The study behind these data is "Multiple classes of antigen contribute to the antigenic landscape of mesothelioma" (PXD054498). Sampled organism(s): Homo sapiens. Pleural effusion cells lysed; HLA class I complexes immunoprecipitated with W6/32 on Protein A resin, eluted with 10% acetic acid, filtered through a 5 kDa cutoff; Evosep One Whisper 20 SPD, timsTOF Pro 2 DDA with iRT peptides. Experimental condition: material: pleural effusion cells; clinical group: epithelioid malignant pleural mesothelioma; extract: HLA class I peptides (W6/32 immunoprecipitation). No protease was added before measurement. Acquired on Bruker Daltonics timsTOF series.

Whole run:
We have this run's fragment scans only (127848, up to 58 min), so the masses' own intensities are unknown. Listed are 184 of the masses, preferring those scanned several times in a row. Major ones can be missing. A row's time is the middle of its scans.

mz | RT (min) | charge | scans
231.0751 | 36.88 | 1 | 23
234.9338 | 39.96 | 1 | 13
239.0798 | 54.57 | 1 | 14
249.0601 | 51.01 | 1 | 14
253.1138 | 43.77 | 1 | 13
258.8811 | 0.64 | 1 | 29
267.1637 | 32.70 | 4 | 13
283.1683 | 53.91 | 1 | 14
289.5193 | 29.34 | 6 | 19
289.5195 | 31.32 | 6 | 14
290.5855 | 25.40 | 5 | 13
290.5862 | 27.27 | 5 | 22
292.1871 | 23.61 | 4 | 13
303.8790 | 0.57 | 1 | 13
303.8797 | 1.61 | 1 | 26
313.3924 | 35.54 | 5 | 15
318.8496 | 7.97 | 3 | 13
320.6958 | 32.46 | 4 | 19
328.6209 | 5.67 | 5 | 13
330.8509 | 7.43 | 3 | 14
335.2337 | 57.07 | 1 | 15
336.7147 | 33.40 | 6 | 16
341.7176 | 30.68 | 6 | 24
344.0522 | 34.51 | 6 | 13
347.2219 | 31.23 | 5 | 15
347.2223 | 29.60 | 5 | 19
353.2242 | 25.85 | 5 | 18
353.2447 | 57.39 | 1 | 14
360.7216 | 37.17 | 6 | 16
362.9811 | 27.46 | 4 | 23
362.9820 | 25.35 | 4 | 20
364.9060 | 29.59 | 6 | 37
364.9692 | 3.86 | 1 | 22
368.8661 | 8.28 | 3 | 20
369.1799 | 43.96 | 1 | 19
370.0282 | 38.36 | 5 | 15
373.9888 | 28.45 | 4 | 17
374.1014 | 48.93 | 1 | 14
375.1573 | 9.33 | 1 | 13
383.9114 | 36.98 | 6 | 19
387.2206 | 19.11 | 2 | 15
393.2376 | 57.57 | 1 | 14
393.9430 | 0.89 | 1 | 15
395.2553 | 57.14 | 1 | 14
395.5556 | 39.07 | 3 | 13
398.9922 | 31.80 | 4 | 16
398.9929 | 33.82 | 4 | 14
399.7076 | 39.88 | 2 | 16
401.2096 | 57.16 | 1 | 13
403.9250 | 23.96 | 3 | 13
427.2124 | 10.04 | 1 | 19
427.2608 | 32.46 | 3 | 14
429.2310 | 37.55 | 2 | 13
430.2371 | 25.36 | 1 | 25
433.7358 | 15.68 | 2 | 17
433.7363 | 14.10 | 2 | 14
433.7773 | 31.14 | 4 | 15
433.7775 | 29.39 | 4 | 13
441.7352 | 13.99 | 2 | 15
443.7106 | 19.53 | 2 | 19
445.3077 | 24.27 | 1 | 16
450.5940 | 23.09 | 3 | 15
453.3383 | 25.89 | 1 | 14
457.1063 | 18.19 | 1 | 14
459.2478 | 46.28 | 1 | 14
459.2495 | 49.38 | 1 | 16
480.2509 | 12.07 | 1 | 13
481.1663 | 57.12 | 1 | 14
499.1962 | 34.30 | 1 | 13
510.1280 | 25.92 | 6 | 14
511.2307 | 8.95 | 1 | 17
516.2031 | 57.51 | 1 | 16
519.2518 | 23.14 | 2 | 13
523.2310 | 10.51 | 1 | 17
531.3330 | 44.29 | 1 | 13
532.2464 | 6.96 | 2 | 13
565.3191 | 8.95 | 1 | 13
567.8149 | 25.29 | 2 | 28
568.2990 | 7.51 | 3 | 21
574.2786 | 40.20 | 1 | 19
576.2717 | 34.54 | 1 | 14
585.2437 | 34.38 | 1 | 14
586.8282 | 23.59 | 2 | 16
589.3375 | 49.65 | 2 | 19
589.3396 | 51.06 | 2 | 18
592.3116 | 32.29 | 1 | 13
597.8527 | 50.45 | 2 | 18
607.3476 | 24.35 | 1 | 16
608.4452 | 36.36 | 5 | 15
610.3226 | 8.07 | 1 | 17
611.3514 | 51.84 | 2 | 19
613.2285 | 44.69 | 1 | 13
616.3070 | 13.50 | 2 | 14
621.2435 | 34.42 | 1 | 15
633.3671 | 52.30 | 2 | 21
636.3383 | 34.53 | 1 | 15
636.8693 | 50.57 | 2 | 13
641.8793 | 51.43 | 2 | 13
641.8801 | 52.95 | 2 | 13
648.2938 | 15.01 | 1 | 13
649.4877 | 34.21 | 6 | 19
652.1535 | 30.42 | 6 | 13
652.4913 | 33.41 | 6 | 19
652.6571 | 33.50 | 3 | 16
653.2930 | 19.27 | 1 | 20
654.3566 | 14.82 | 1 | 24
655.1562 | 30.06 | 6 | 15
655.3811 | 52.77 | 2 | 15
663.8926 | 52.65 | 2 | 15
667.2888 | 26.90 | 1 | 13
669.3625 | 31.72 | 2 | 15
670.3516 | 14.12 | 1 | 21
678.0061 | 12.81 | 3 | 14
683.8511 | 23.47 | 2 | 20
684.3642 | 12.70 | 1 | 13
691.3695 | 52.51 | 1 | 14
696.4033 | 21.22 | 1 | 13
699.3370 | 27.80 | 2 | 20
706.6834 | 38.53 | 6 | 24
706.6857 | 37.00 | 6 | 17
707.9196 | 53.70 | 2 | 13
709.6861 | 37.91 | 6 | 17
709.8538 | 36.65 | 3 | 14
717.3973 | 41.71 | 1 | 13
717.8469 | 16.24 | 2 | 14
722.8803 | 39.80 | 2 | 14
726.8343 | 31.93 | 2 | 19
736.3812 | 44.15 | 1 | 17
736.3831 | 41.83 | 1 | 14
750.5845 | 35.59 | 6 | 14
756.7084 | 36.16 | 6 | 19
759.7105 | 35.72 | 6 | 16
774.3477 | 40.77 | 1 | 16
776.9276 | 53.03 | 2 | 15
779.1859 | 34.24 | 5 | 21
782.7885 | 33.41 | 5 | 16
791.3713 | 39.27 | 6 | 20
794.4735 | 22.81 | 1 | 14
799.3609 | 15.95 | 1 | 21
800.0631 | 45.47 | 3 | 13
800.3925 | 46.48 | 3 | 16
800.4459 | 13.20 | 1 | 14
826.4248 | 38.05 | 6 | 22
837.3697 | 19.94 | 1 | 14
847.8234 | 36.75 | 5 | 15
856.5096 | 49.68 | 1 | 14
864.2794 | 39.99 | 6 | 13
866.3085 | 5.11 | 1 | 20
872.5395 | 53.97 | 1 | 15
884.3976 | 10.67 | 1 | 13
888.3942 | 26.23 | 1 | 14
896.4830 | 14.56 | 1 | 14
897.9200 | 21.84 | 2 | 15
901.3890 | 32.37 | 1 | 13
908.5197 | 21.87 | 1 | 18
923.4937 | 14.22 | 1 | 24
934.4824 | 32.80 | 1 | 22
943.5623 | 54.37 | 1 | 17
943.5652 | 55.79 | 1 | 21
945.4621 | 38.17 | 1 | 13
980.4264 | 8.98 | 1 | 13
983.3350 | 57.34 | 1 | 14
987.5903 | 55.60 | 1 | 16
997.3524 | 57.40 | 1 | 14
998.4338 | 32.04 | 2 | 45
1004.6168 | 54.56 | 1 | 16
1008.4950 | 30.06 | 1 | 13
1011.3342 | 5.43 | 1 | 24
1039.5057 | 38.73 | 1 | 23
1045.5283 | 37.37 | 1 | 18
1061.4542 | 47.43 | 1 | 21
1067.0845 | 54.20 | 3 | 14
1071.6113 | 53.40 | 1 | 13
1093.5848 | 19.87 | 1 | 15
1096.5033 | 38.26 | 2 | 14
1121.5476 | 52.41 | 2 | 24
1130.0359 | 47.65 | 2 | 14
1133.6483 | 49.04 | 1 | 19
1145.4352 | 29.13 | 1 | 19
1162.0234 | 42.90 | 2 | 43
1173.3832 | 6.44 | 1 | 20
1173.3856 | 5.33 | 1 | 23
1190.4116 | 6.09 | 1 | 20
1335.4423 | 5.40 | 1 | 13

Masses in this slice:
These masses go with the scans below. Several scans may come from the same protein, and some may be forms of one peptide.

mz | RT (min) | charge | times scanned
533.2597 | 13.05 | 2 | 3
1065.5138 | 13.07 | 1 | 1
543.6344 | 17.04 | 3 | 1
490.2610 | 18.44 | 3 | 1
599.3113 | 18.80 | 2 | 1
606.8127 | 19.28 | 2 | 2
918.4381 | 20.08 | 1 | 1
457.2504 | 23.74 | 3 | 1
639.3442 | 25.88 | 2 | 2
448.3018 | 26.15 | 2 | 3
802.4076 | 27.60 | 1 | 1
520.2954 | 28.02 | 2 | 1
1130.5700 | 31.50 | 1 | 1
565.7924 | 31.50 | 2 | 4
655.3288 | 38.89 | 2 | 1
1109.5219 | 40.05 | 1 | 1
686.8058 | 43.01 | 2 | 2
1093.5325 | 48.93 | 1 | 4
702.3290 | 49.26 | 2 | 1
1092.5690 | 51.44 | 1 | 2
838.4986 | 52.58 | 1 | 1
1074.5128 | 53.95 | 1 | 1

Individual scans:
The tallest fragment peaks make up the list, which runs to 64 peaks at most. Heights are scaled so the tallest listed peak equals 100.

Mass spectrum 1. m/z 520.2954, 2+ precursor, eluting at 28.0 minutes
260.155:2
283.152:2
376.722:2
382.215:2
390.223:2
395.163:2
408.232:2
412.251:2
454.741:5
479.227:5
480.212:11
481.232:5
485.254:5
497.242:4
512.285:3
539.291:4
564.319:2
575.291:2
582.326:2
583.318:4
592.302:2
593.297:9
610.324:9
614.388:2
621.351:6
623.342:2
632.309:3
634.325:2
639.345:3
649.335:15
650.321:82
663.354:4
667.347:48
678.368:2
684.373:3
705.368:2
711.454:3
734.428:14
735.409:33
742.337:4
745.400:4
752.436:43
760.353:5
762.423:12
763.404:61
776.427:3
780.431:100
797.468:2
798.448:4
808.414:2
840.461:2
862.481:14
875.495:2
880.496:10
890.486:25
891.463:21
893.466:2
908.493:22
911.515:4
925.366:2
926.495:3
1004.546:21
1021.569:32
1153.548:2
Identified fragments: 260.155 is y2 +QI; 911.515 is y8; 382.215 is b3 +QPR; 497.242 is b4 +D; 610.324 is b5 +I; 667.347 is b6 +G; 780.431 is b7 +L; 908.493 is b8 +Q; 454.741 is b8(2+); 412.251 is y4-H2O; 479.227 is b4-H2O; 480.212 is b4-NH3; 592.302 is b5-H2O; 593.297 is b5-NH3; 649.335 is b6-H2O; 650.321 is b6-NH3; 762.423 is b7-H2O; 763.404 is b7-NH3; 890.486 is b8-H2O; 891.463 is b8-NH3; 582.326 is a5; 639.345 is a6; 752.436 is a7; 880.496 is a8; 539.291 is int PRDIG
Leading candidate: QPRDIGLQI, high, 99%
From: Interferon-induced GTP-binding protein Mx2 (MX2, P20592)

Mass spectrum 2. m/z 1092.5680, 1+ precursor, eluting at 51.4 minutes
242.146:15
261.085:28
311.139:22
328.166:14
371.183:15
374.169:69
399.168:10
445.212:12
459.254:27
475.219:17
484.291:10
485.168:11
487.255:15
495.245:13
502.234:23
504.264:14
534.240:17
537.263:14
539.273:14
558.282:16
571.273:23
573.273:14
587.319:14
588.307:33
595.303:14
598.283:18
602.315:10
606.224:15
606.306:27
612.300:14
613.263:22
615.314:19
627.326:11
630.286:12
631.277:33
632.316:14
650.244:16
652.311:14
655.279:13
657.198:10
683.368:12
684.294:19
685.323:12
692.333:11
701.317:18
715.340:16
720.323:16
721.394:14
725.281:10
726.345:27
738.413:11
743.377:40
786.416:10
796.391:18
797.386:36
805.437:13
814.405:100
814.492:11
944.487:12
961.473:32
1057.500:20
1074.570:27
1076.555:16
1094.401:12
Identified fragments: 606.306 is y5; 261.085 is b2 +ME; 374.169 is b3 +I; 487.255 is b4 +I; 615.314 is b5 +Q; 743.377 is b6 +Q; 814.405 is b7 +A; 961.473 is b8 +F; 944.487 is y8-NH3; 598.283 is b5-NH3; 726.345 is b6-NH3; 796.391 is b7-H2O; 797.386 is b7-NH3; 459.254 is a4; 587.319 is a5; 786.416 is a7; 1074.570 is p-H2O; 475.219 is int QQAF
Leading candidate: MEIIQQAFI, high, 99%
From: Interferon-induced GTP-binding protein Mx2 (MX2, P20592)

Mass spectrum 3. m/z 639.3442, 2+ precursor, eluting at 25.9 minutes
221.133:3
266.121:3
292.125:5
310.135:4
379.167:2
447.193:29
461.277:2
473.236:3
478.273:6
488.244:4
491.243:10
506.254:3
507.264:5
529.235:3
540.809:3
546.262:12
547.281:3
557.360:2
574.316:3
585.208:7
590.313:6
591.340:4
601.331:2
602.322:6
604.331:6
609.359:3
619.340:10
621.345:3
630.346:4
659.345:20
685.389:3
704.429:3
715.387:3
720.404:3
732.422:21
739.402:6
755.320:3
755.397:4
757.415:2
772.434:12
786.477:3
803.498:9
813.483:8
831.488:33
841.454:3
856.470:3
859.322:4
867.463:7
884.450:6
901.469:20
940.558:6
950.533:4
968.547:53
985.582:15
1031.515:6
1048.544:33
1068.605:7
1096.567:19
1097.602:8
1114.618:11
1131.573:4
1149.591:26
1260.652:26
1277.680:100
Identified fragments: 310.135 is y2 +QY; 447.193 is y3 +H; 546.262 is y4 +V; 659.345 is y5 +I; 772.434 is y6 +I; 901.469 is y7 +E; 1048.544 is y8 +F; 1149.591 is y9 +T; 506.254 is b4; 619.340 is b5 +I; 732.422 is b6 +I; 831.488 is b7 +V; 968.547 is b8 +H; 292.125 is y2-H2O; 529.235 is y4-NH3; 755.397 is y6-NH3; 884.450 is y7-NH3; 1031.515 is y8-NH3; 1131.573 is y9-H2O; 488.244 is b4-H2O; 601.331 is b5-H2O; 715.387 is b6-NH3; 813.483 is b7-H2O; 950.533 is b8-H2O; 591.340 is a5; 704.429 is a6; 803.498 is a7; 940.558 is a8; 1277.680 is p; 266.121 is int HQ; 478.273 is int IVHQ; 491.243 is int TFEI
Leading candidate: KTFEIIVHQY, high, 99%
From: Interferon-induced GTP-binding protein Mx2 (MX2, P20592)

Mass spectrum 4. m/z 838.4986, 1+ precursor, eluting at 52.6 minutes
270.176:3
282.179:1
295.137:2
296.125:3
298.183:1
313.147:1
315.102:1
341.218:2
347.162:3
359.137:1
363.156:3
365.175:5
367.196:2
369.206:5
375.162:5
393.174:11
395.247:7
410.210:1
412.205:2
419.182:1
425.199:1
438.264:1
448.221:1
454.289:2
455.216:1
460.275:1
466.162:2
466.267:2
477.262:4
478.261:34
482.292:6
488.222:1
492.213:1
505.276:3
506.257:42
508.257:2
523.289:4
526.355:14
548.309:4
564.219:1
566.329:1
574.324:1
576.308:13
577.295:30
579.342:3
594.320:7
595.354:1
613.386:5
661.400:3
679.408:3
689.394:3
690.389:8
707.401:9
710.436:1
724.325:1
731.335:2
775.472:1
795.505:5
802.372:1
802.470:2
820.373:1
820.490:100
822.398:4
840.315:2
Identified fragments: 526.355 is y5; 613.386 is y6 +S; 710.436 is y7 +P; 313.147 is b3 +QPS; 523.289 is b5 +PL; 594.320 is b6 +A; 707.401 is b7 +L; 393.174 is b4-NH3; 505.276 is b5-H2O; 506.257 is b5-NH3; 576.308 is b6-H2O; 577.295 is b6-NH3; 689.394 is b7-H2O; 566.329 is a6; 679.408 is a7; 820.490 is p-H2O; 282.179 is int PLA; 369.206 is int SPLA; 466.267 is int PSPLA; 579.342 is int PSPLAL
Leading candidate: QPSPLALL, high, 99%
From: Transcription factor Sp1 (SP1, P08047) (or a close relative)

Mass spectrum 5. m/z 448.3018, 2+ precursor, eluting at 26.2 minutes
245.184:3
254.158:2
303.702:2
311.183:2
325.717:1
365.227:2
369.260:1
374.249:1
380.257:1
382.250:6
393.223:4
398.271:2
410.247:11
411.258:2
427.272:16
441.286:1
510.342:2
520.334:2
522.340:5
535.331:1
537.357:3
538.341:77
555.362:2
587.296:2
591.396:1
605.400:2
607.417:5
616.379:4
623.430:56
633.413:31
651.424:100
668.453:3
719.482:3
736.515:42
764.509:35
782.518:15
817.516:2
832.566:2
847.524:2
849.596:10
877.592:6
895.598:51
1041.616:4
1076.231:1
Identified fragments: -
Leading candidate: not identified

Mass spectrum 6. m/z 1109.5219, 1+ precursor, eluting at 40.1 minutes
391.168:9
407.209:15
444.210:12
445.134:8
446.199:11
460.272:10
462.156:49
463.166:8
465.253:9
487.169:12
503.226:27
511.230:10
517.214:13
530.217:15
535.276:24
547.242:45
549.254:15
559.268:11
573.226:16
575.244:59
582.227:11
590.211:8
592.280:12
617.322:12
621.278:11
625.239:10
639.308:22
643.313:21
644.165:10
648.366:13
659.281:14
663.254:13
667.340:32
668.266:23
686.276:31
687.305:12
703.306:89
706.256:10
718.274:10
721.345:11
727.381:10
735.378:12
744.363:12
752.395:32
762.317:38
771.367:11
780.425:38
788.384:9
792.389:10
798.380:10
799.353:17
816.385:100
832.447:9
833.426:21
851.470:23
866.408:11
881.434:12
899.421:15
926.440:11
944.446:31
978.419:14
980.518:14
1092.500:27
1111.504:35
Identified fragments: 535.276 is y4; 648.366 is y5 +I; 462.156 is b4; 575.244 is b5 +I; 703.306 is b6 +Q; 816.385 is b7 +L; 944.446 is b8 +Q; 445.134 is b4-NH3; 639.308 is b6-CH4SO; 686.276 is b6-NH3; 752.395 is b7-CH4SO; 798.380 is b7-H2O; 799.353 is b7-NH3; 926.440 is b8-H2O; 547.242 is a5; 788.384 is a7; 1092.500 is p-NH3; 503.226 is int NM[Oxidation]IQ; 463.166 is b4 M+1
Leading candidate: AENM[Oxidation]IQLQF, high, 99%
From: Interferon-induced GTP-binding protein Mx2 (MX2, P20592)

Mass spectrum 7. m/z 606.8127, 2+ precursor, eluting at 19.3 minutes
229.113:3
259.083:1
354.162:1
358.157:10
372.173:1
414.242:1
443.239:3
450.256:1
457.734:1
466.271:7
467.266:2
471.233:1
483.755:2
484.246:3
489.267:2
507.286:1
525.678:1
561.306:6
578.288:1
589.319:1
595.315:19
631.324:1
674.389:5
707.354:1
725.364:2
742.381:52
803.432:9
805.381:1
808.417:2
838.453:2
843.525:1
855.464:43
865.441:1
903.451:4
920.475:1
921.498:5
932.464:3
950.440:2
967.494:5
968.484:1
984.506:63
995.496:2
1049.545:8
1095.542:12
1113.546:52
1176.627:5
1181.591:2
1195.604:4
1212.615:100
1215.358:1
Identified fragments: 466.271 is y3 +RKY; 595.315 is y4 +E; 742.381 is y5 +F; 855.464 is y6 +L; 984.506 is y7 +E; 1113.546 is y8 +E; 229.113 is b2 +VE; 358.157 is b3 +E; 903.451 is b7; 578.288 is y4-NH3; 483.755 is y7-H2O(2+); 484.246 is y7-NH3(2+); 1095.542 is y8-H2O; 1212.615 is p; 354.162 is int EEL-H2O; 372.173 is int EEL; 414.242 is int ERK; 561.306 is int FERK; 467.266 is y3 M+1
Leading candidate: VEELFERKY, high, 99%
From: General transcription factor II-I (GTF2I, P78347)

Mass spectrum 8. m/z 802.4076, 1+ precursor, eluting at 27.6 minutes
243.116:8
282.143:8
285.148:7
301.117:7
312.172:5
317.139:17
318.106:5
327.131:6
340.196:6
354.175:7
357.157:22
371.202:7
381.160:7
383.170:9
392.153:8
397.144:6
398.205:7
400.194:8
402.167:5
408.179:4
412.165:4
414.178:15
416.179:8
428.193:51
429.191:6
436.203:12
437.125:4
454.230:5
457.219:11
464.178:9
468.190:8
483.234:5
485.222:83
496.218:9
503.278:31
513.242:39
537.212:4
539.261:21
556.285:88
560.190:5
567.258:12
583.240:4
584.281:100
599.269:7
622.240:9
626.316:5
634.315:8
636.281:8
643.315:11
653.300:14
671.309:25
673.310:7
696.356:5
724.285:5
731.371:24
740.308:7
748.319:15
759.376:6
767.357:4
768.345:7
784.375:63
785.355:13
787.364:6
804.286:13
Identified fragments: 503.278 is y5; 634.315 is y6 +M; 731.371 is y7 +P; 428.193 is b4; 584.281 is b6 +GV; 671.309 is b7 +S; 468.190 is b5-NH3; 567.258 is b6-NH3; 653.300 is b7-H2O; 400.194 is a4; 556.285 is a6; 643.315 is a7; 285.148 is int QGV; 357.157 is int PMQ; 414.178 is int PMQG; 513.242 is int PMQGV; 429.191 is b4 M+1
Leading candidate: APMQGVSL, fairly high, 95%
From: Transcription factor Sp1 (SP1, P08047)

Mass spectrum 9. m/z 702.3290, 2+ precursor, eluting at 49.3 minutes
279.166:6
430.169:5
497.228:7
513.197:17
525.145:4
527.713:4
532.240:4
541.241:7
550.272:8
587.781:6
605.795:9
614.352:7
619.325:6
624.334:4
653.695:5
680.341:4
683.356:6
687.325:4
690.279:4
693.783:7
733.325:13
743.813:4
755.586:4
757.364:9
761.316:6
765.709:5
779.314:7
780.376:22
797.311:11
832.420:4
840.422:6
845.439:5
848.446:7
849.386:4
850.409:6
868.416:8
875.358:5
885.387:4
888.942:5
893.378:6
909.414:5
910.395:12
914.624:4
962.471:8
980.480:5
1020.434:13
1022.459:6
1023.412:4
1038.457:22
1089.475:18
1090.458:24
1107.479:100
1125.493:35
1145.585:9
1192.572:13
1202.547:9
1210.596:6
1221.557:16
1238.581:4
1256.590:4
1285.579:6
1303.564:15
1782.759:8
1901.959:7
Identified fragments: 279.166 is y2 +LF; 845.439 is y7; 1145.585 is y9 +NW; 797.311 is b6; 910.395 is b7 +L; 1038.457 is b8 +Q; 1125.493 is b9 +S; 1238.581 is b10 +L; 1256.590 is y10-H2O; 779.314 is b6-H2O; 893.378 is b7-NH3; 1020.434 is b8-H2O; 1107.479 is b9-H2O; 1221.557 is b10-NH3; 430.169 is int ENW
Leading candidate: EENWTHLQSLF, high, 99%
From: WD repeat-containing protein 36 (WDR36, Q8NI36)

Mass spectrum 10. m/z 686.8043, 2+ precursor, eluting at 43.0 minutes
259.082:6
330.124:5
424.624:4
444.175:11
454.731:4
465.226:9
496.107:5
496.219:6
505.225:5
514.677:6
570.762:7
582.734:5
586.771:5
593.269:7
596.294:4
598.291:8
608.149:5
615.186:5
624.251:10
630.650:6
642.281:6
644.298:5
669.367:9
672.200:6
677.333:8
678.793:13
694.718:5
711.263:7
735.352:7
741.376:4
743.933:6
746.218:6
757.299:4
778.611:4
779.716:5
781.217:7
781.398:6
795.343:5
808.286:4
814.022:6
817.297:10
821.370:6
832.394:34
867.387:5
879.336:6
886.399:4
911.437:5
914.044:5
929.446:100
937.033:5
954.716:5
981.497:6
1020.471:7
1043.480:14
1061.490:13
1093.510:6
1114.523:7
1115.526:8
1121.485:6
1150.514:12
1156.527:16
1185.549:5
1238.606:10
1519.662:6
Identified fragments: 598.291 is y4; 832.394 is y6 +FS; 929.446 is y7 +P; 465.226 is y7(2+); 1043.480 is y8 +N; 1114.523 is y9 +A; 330.124 is b3 +EEA; 444.175 is b4 +N; 911.437 is y7-H2O; 757.299 is b7-H2O; 1115.526 is y9 M+1
Leading candidate: EEANPFSFREF, high, 99%
From: Endosome-associated-trafficking regulator 1 (ENTR1, Q96C92)

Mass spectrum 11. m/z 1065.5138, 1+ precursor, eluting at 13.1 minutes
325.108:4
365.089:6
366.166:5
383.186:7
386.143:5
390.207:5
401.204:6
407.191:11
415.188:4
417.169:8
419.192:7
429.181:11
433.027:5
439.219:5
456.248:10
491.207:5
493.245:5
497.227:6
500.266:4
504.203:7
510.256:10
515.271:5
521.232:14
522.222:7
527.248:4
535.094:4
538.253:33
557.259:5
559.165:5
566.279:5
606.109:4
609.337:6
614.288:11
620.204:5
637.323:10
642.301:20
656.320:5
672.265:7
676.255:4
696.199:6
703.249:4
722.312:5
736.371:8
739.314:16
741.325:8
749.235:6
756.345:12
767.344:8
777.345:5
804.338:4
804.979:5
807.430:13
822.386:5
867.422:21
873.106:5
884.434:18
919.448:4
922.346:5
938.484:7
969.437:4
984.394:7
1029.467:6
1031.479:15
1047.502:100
Identified fragments: 538.253 is y4; 637.323 is y5 +V; 807.430 is y7 +GL; 642.301 is b6; 756.345 is b7 +N; 884.434 is b8 +K; 521.232 is y4-NH3; 919.448 is y8-NH3; 510.256 is b5-H2O; 739.314 is b7-NH3; 867.422 is b8-NH3; 1047.502 is p-H2O; 456.248 is int VNNK
Leading candidate: EEGLVNNKY, high, 99%
From: WD repeat-containing protein 36 (WDR36, Q8NI36)

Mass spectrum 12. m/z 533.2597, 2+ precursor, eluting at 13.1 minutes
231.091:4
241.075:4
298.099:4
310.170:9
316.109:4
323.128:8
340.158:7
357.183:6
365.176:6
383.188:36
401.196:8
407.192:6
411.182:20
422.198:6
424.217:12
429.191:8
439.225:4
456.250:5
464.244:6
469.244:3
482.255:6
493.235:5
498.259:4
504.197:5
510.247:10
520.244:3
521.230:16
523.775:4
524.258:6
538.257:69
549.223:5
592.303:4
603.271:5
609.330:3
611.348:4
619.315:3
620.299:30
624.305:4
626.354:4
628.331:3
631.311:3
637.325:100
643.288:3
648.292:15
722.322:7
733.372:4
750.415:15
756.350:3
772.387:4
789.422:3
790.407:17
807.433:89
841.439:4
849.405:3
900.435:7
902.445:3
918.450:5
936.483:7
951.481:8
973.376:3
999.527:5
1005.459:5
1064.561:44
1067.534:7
The same neutral mass as scan 11, in a different charge state and at about the same time. Shared peaks include scan 11's b7, y4, y5 and y7.
Identified fragments: 310.170 is y2 +KY; 424.217 is y3 +N; 538.257 is y4 +N; 637.325 is y5 +V; 750.415 is y6 +L; 807.433 is y7 +G; 936.483 is y8 +E; 316.109 is b3 +EEG; 429.191 is b4 +L; 756.350 is b7 +VNN; 407.192 is y3-NH3; 520.244 is y4-H2O; 521.230 is y4-NH3; 620.299 is y5-NH3; 733.372 is y6-NH3; 790.407 is y7-NH3; 918.450 is y8-H2O; 241.075 is b2-H2O; 298.099 is b3-H2O; 411.182 is b4-H2O; 510.247 is b5-H2O; 624.305 is b6-H2O; 231.091 is a2; 401.196 is a4; 524.258 is p-H2O(2+); 357.183 is int NNK; 456.250 is int VNNK
Leading candidate: EEGLVNNKY, high, 99%
From: WD repeat-containing protein 36 (WDR36, Q8NI36)

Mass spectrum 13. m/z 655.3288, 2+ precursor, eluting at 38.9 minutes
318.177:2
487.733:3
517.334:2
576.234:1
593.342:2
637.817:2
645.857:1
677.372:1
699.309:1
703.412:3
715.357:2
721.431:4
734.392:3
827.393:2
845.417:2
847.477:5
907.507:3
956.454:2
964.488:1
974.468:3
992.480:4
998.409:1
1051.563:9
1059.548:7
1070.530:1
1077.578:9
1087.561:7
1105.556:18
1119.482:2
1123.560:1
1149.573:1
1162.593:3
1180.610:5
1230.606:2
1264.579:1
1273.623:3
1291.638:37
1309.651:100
Identified fragments: 318.177 is y2 +IW; 593.342 is y4 +KF; 721.431 is y5 +K; 907.507 is y6 +W; 1051.563 is y8 +GS; 1180.610 is y9 +E; 845.417 is b7; 992.480 is b8 +F; 1105.556 is b9 +I; 1162.593 is y9-H2O; 699.309 is b6-H2O; 827.393 is b7-H2O; 974.468 is b8-H2O; 487.733 is b8-H2O(2+); 1087.561 is b9-H2O; 964.488 is a8; 1077.578 is a9; 1309.651 is p
Leading candidate: EEGSWKKFIW, high, 99%
From: Sodium/potassium-transporting ATPase subunit beta-1 (ATP1B1, P05026)

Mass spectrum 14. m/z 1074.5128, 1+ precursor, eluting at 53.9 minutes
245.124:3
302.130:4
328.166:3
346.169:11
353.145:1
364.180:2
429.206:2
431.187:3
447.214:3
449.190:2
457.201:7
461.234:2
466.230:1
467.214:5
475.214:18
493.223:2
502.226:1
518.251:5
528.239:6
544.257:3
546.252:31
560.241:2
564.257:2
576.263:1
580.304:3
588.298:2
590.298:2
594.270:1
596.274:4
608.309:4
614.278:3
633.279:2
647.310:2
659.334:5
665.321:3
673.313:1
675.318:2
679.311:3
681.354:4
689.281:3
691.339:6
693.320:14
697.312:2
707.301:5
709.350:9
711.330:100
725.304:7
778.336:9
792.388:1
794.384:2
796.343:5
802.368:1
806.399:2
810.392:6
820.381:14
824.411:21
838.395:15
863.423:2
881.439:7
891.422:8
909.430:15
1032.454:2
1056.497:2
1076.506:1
Identified fragments: 467.214 is y4; 614.278 is y5 +F; 711.330 is y6 +P; 824.411 is y7 +L; 364.180 is b3 +SYL; 461.234 is b4 +P; 608.309 is b5 +F; 709.350 is b6 +T; 838.395 is b7 +E; 909.430 is b8 +A; 596.274 is y5-H2O; 693.320 is y6-H2O; 806.399 is y7-H2O; 590.298 is b5-H2O; 691.339 is b6-H2O; 820.381 is b7-H2O; 891.422 is b8-H2O; 580.304 is a5; 681.354 is a6; 810.392 is a7; 881.439 is a8; 1056.497 is p-H2O; 245.124 is int PF; 302.130 is int TEA; 328.166 is int PFT-H2O; 346.169 is int PFT; 475.214 is int PFTE; 546.252 is int PFTEA
Leading candidate: SYLPFTEAF, high, 99%
From: Selenoprotein N (SELENON, Q9NZV5)

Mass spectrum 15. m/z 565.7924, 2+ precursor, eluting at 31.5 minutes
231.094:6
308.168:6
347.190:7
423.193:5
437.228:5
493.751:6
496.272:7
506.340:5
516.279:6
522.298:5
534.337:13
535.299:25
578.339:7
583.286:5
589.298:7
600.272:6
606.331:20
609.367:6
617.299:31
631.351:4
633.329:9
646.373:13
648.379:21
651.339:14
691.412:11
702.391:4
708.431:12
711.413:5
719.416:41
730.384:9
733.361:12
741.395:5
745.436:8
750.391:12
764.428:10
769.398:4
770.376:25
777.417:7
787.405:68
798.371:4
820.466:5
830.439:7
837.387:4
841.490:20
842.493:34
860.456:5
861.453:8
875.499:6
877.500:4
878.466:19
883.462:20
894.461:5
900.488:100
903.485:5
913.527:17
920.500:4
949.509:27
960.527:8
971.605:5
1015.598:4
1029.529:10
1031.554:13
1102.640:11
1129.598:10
Identified fragments: 617.299 is y5; 730.384 is y6 +I; 787.405 is y7 +G; 900.488 is y8 +I; 1029.529 is y9 +E; 231.094 is b2 +TE; 651.339 is b6; 764.428 is b7 +L; 878.466 is b8 +N; 949.509 is b9 +A; 600.272 is y5-NH3; 770.376 is y7-NH3; 883.462 is y8-NH3; 496.272 is b5-H2O; 633.329 is b6-H2O; 860.456 is b8-H2O; 308.168 is int GIH
Leading candidate: TEIGIHLNAY, high, 99%
From: Interferon-induced GTP-binding protein Mx2 (MX2, P20592)
Likely interfering peptide: SEAPVDLASKL (2+), giving 646.373 is y6; 745.436 is y7; 842.493 is y8; 913.527 is y9

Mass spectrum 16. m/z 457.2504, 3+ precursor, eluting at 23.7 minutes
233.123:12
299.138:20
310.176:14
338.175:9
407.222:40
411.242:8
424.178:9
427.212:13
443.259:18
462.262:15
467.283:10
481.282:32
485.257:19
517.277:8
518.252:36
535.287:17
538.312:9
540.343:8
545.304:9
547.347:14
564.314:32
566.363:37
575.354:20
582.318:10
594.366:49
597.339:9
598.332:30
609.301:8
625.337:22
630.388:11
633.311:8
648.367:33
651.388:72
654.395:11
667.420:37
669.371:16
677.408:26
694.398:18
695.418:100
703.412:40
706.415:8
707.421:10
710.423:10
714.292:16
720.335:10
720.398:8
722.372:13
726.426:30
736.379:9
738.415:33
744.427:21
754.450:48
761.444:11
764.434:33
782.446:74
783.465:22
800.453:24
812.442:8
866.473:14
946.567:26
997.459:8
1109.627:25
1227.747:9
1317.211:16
Identified fragments: 310.176 is y2 +KY; 407.222 is y3 +P; 535.287 is y4 +Q; 648.367 is y5 +L; 761.444 is y6 +L; 946.567 is y8 +GK; 1109.627 is y9 +Y; 424.178 is b3 +PYY; 609.301 is b5 +GK; 722.372 is b6 +L; 517.277 is y4-H2O; 518.252 is y4-NH3; 744.427 is y6-NH3; 233.123 is a2
Leading candidate: PYYGKLLQPKY, high, 99%
From: Sodium/potassium-transporting ATPase subunit beta-1 (ATP1B1, P05026)

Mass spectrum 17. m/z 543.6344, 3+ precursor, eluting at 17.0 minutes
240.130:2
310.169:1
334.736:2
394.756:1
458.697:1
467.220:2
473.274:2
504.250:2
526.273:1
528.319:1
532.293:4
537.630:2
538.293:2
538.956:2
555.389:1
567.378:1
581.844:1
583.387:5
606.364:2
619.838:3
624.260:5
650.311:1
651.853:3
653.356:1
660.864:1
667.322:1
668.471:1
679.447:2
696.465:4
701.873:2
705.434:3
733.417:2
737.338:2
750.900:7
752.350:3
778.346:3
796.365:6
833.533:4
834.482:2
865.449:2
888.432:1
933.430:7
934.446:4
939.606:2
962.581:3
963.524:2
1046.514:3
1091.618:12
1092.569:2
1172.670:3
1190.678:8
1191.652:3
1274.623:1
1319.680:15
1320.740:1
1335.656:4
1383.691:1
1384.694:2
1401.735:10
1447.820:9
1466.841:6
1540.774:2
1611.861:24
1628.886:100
Identified fragments: 310.169 is y2 +KY; 538.293 is y4 +VE; 667.322 is y5 +E; 796.365 is y6 +E; 933.430 is y7 +H; 467.220 is y7(2+); 1046.514 is y8 +I; 1401.735 is y11 +KNI; 750.900 is y12(2+) +V; 583.387 is b5; 696.465 is b6 +I; 833.533 is b7 +H; 962.581 is b8 +E; 1091.618 is b9 +E; 1190.678 is b10 +V; 1447.820 is b12 +EK; 650.311 is y5-NH3; 778.346 is y6-H2O; 458.697 is y7-NH3(2+); 1383.691 is y11-H2O; 1384.694 is y11-NH3; 679.447 is b6-NH3; 473.274 is b8-NH3(2+); 1172.670 is b10-H2O; 651.853 is b11-NH3(2+); 555.389 is a5; 668.471 is a6; 537.630 is p-H2O(3+); 1628.886 is p; 934.446 is y7 M+1
Leading candidate: KVKNIIHEEVEKY, high, 99%
From: Interferon-induced GTP-binding protein Mx2 (MX2, P20592)

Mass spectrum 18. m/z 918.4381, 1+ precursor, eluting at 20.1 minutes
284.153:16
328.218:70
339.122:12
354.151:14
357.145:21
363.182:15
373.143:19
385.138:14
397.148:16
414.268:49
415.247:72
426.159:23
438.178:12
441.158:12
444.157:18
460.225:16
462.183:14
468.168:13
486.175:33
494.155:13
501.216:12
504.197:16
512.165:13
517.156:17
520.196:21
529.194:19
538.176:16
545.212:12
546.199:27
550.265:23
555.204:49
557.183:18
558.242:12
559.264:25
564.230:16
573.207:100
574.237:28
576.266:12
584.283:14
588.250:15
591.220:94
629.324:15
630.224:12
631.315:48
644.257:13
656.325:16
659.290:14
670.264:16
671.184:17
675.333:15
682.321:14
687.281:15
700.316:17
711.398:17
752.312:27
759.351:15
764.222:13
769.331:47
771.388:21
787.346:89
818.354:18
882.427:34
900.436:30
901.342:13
Identified fragments: 328.218 is y3 +PVL; 415.247 is y4 +S; 631.315 is y6 +DT; 504.197 is b5; 591.220 is b6 +S; 787.346 is b8 +PV; 700.316 is y7-H2O; 385.138 is b4-H2O; 486.175 is b5-H2O; 573.207 is b6-H2O; 670.264 is b7-H2O; 769.331 is b8-H2O; 759.351 is a8; 900.436 is p-H2O; 284.153 is int SPV
Leading candidate: AESDTSPVL, high, 99%
From: Protein SCAF11 (SCAF11, Q99590)

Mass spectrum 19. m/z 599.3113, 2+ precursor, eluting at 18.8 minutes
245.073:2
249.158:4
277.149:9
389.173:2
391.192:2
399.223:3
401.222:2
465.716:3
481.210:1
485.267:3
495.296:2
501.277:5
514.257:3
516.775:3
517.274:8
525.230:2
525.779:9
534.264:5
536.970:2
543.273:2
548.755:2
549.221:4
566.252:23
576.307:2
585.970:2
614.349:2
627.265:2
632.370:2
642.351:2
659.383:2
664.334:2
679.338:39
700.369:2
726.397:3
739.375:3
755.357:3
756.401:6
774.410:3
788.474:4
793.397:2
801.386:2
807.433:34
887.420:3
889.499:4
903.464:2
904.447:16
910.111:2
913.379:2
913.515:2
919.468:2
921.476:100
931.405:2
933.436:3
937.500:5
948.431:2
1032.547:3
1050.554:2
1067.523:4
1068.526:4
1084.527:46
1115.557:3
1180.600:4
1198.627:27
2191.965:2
Identified fragments: 566.252 is y4; 679.338 is y5 +I; 807.433 is y6 +K; 921.476 is y7 +N; 1084.527 is y8 +Y; 277.149 is b2 +LY; 391.192 is b3 +N; 632.370 is b5 +KI; 788.474 is b6 +R; 1032.547 is b8 +ED; 516.775 is b8(2+); 549.221 is y4-NH3; 903.464 is y7-H2O; 904.447 is y7-NH3; 1067.523 is y8-NH3; 534.264 is y8-NH3(2+); 501.277 is b4-H2O; 614.349 is b5-H2O; 249.158 is a2; 245.073 is int ED; 514.257 is int IRED; 1068.526 is y8-NH3 M+1
Leading candidate: LYNKIREDF, high, 99%
From: Interferon-induced GTP-binding protein Mx2 (MX2, P20592)

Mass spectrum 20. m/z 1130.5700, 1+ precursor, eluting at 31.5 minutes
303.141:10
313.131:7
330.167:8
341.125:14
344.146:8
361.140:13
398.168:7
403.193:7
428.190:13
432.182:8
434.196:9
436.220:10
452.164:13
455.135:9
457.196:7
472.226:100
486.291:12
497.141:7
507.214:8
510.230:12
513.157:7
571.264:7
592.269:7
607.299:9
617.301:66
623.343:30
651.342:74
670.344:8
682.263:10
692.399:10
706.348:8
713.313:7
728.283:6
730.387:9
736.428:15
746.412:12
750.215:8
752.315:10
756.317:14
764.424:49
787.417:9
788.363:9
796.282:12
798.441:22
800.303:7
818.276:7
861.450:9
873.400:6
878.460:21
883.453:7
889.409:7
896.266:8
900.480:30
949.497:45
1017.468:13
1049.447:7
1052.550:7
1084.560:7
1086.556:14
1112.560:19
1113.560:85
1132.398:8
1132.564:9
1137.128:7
Same neutral mass as scan 15, at another charge and at about the same time. Recurring here: that scan's b6, b7, b8, b9, y5, y6, y7 and y8.
Identified fragments: 617.301 is y5; 730.387 is y6 +I; 787.417 is y7 +G; 900.480 is y8 +I; 651.342 is b6; 764.424 is b7 +L; 878.460 is b8 +N; 949.497 is b9 +A; 883.453 is y8-NH3; 746.412 is b7-H2O; 861.450 is b8-NH3; 623.343 is a6; 736.428 is a7; 1112.560 is p-H2O; 1113.560 is p-NH3; 436.220 is int HLNA
Leading candidate: TEIGIHLNAY, high, 99%
From: Interferon-induced GTP-binding protein Mx2 (MX2, P20592)

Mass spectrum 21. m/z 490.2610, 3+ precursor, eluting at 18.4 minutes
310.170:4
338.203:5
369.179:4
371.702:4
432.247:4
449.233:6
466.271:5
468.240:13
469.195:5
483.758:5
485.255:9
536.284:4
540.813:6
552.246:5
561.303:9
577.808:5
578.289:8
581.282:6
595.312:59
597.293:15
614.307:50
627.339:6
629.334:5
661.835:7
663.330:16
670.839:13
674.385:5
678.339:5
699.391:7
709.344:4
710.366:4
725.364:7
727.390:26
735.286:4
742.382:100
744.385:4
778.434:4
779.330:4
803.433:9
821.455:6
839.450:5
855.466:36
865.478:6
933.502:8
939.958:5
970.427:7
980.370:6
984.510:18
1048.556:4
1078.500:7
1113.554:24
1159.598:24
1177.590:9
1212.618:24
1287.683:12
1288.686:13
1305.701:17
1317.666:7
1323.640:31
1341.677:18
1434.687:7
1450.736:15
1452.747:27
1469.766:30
Relative to scan 7, the neutral mass is about 256.15 Da heavier. Recurring here: that scan's y3, y4, y5, y6, y7 and y8. Shifted by that mass: that scan's b2 to 485.255 (b4 here), b3 to 614.307 (b5 here), b7 to 1159.598 (b9 here).
Identified fragments: 310.170 is y2 +KY; 466.271 is y3 +R; 595.312 is y4 +E; 742.382 is y5 +F; 371.702 is y5(2+); 855.466 is y6 +L; 984.510 is y7 +E; 1113.554 is y8 +E; 1212.618 is y9 +V; 670.839 is y10(2+) +Q; 485.255 is b4; 614.307 is b5 +E; 727.390 is b6 +L; 1159.598 is b9 +FER; 1287.683 is b10 +K; 578.289 is y4-NH3; 725.364 is y5-NH3; 483.758 is y7-H2O(2+); 1323.640 is y10-NH3; 661.835 is y10-H2O(2+); 468.240 is b4-NH3; 597.293 is b5-NH3; 710.366 is b6-NH3; 699.391 is a6; 561.303 is int FERK; 1288.686 is b10 M+1
Leading candidate: KQVEELFERKY, high, 99%
From: General transcription factor II-I (GTF2I, P78347)

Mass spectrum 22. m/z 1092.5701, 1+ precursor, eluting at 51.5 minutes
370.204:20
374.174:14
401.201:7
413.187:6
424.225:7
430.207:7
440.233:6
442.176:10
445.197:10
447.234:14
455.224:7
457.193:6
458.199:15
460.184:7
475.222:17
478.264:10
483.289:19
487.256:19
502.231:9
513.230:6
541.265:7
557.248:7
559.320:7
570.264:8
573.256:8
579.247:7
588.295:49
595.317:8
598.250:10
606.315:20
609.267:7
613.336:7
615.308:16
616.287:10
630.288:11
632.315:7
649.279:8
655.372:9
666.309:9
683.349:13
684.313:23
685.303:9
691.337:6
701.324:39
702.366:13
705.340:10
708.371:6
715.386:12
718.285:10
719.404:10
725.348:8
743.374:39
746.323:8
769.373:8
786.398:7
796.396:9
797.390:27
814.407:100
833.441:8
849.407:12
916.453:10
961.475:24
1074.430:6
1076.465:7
Same precursor as scan 2 and at about the same time. Shared peaks include that scan's b3, b4, b5, b6, b7, b8 and y5.
Identified fragments: 478.264 is y4; 606.315 is y5 +Q; 719.404 is y6 +I; 374.174 is b3 +MEI; 487.256 is b4 +I; 615.308 is b5 +Q; 743.374 is b6 +Q; 814.407 is b7 +A; 961.475 is b8 +F; 796.396 is b7-H2O; 797.390 is b7-NH3; 715.386 is a6; 370.204 is int IQQ; 475.222 is int QQAF; 483.289 is int IIQQ
Leading candidate: MEIIQQAFI, high, 99%
From: Interferon-induced GTP-binding protein Mx2 (MX2, P20592)

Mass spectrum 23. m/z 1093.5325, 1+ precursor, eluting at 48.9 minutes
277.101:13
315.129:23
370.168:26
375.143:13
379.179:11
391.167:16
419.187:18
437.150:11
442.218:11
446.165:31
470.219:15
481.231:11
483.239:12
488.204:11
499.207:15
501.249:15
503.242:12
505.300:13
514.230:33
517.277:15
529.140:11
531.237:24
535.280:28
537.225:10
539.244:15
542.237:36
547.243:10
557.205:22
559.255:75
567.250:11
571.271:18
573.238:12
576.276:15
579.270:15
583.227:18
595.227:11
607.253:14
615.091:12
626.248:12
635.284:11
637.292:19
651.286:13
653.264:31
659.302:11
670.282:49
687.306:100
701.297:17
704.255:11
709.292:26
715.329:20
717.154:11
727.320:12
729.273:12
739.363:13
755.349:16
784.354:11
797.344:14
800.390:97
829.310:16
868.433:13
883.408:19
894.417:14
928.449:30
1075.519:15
Against scan 6, the neutral mass is about 15.99 Da lighter. Recurring here: that scan's y4. Shifted by that mass: that scan's b4 to 446.165, b5 to 559.255, b6 to 687.306, b7 to 800.390, b8 to 928.449.
Identified fragments: 535.280 is y4; 315.129 is b3 +AEN; 446.165 is b4 +M; 559.255 is b5 +I; 687.306 is b6 +Q; 800.390 is b7 +L; 928.449 is b8 +Q; 517.277 is y4-H2O; 670.282 is b6-NH3; 1075.519 is p-H2O
Leading candidate: AENMIQLQF, high, 99%
From: Interferon-induced GTP-binding protein Mx2 (MX2, P20592)

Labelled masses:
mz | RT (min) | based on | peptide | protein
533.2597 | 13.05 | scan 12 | EEGLVNNKY | WDR36
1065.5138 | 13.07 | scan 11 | EEGLVNNKY | WDR36
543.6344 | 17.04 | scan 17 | KVKNIIHEEVEKY | MX2
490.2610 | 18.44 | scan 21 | KQVEELFERKY | GTF2I
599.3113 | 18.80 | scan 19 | LYNKIREDF | MX2
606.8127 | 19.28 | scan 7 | VEELFERKY | GTF2I
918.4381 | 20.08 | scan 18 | AESDTSPVL | SCAF11
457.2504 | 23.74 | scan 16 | PYYGKLLQPKY | ATP1B1
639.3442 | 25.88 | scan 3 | KTFEIIVHQY | MX2
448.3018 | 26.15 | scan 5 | unlabelled | -
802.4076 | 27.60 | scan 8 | APMQGVSL | SP1
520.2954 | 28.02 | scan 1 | QPRDIGLQI | MX2
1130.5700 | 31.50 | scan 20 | TEIGIHLNAY | MX2
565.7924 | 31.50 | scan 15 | TEIGIHLNAY | MX2
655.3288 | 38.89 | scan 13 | EEGSWKKFIW | ATP1B1
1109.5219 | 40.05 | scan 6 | AENM[Oxidation]IQLQF | MX2
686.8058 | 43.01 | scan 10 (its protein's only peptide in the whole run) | EEANPFSFREF | ENTR1 (rests on one peptide)
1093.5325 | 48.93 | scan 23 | AENMIQLQF | MX2
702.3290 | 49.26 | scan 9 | EENWTHLQSLF | WDR36
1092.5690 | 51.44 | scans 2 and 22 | MEIIQQAFI | MX2
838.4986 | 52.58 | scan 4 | QPSPLALL | SP1 (or a close relative)
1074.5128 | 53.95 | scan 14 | SYLPFTEAF | SELENON

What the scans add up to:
- Scans 1, 2, 3, 6, 15, 17, 19, 20, 22 and 23: 7 peptides of Interferon-induced GTP-binding protein Mx2 (MX2, P20592). These scans cover residues 237-245, 450-458, 471-483, 499-508, 524-532, 564-572 and 624-633 of its 715 residues.
- Scans 4 and 8: 2 peptides of Transcription factor Sp1 (SP1, P08047). These scans cover residues 57-64 and 485-492 of its 785 residues. 1 of the peptides could also come from a close relative.
- Scans 7 and 21: 2 peptides of General transcription factor II-I (GTF2I, P78347). These scans cover residues 363-373 of its 998 residues.
- Scans 9, 11 and 12: 2 peptides of WD repeat-containing protein 36 (WDR36, Q8NI36). These scans cover residues 776-784 and 870-880 of its 895 residues.
- Scans 13 and 16: 2 peptides of Sodium/potassium-transporting ATPase subunit beta-1 (ATP1B1, P05026). These scans cover residues 8-17 and 244-254 of its 303 residues.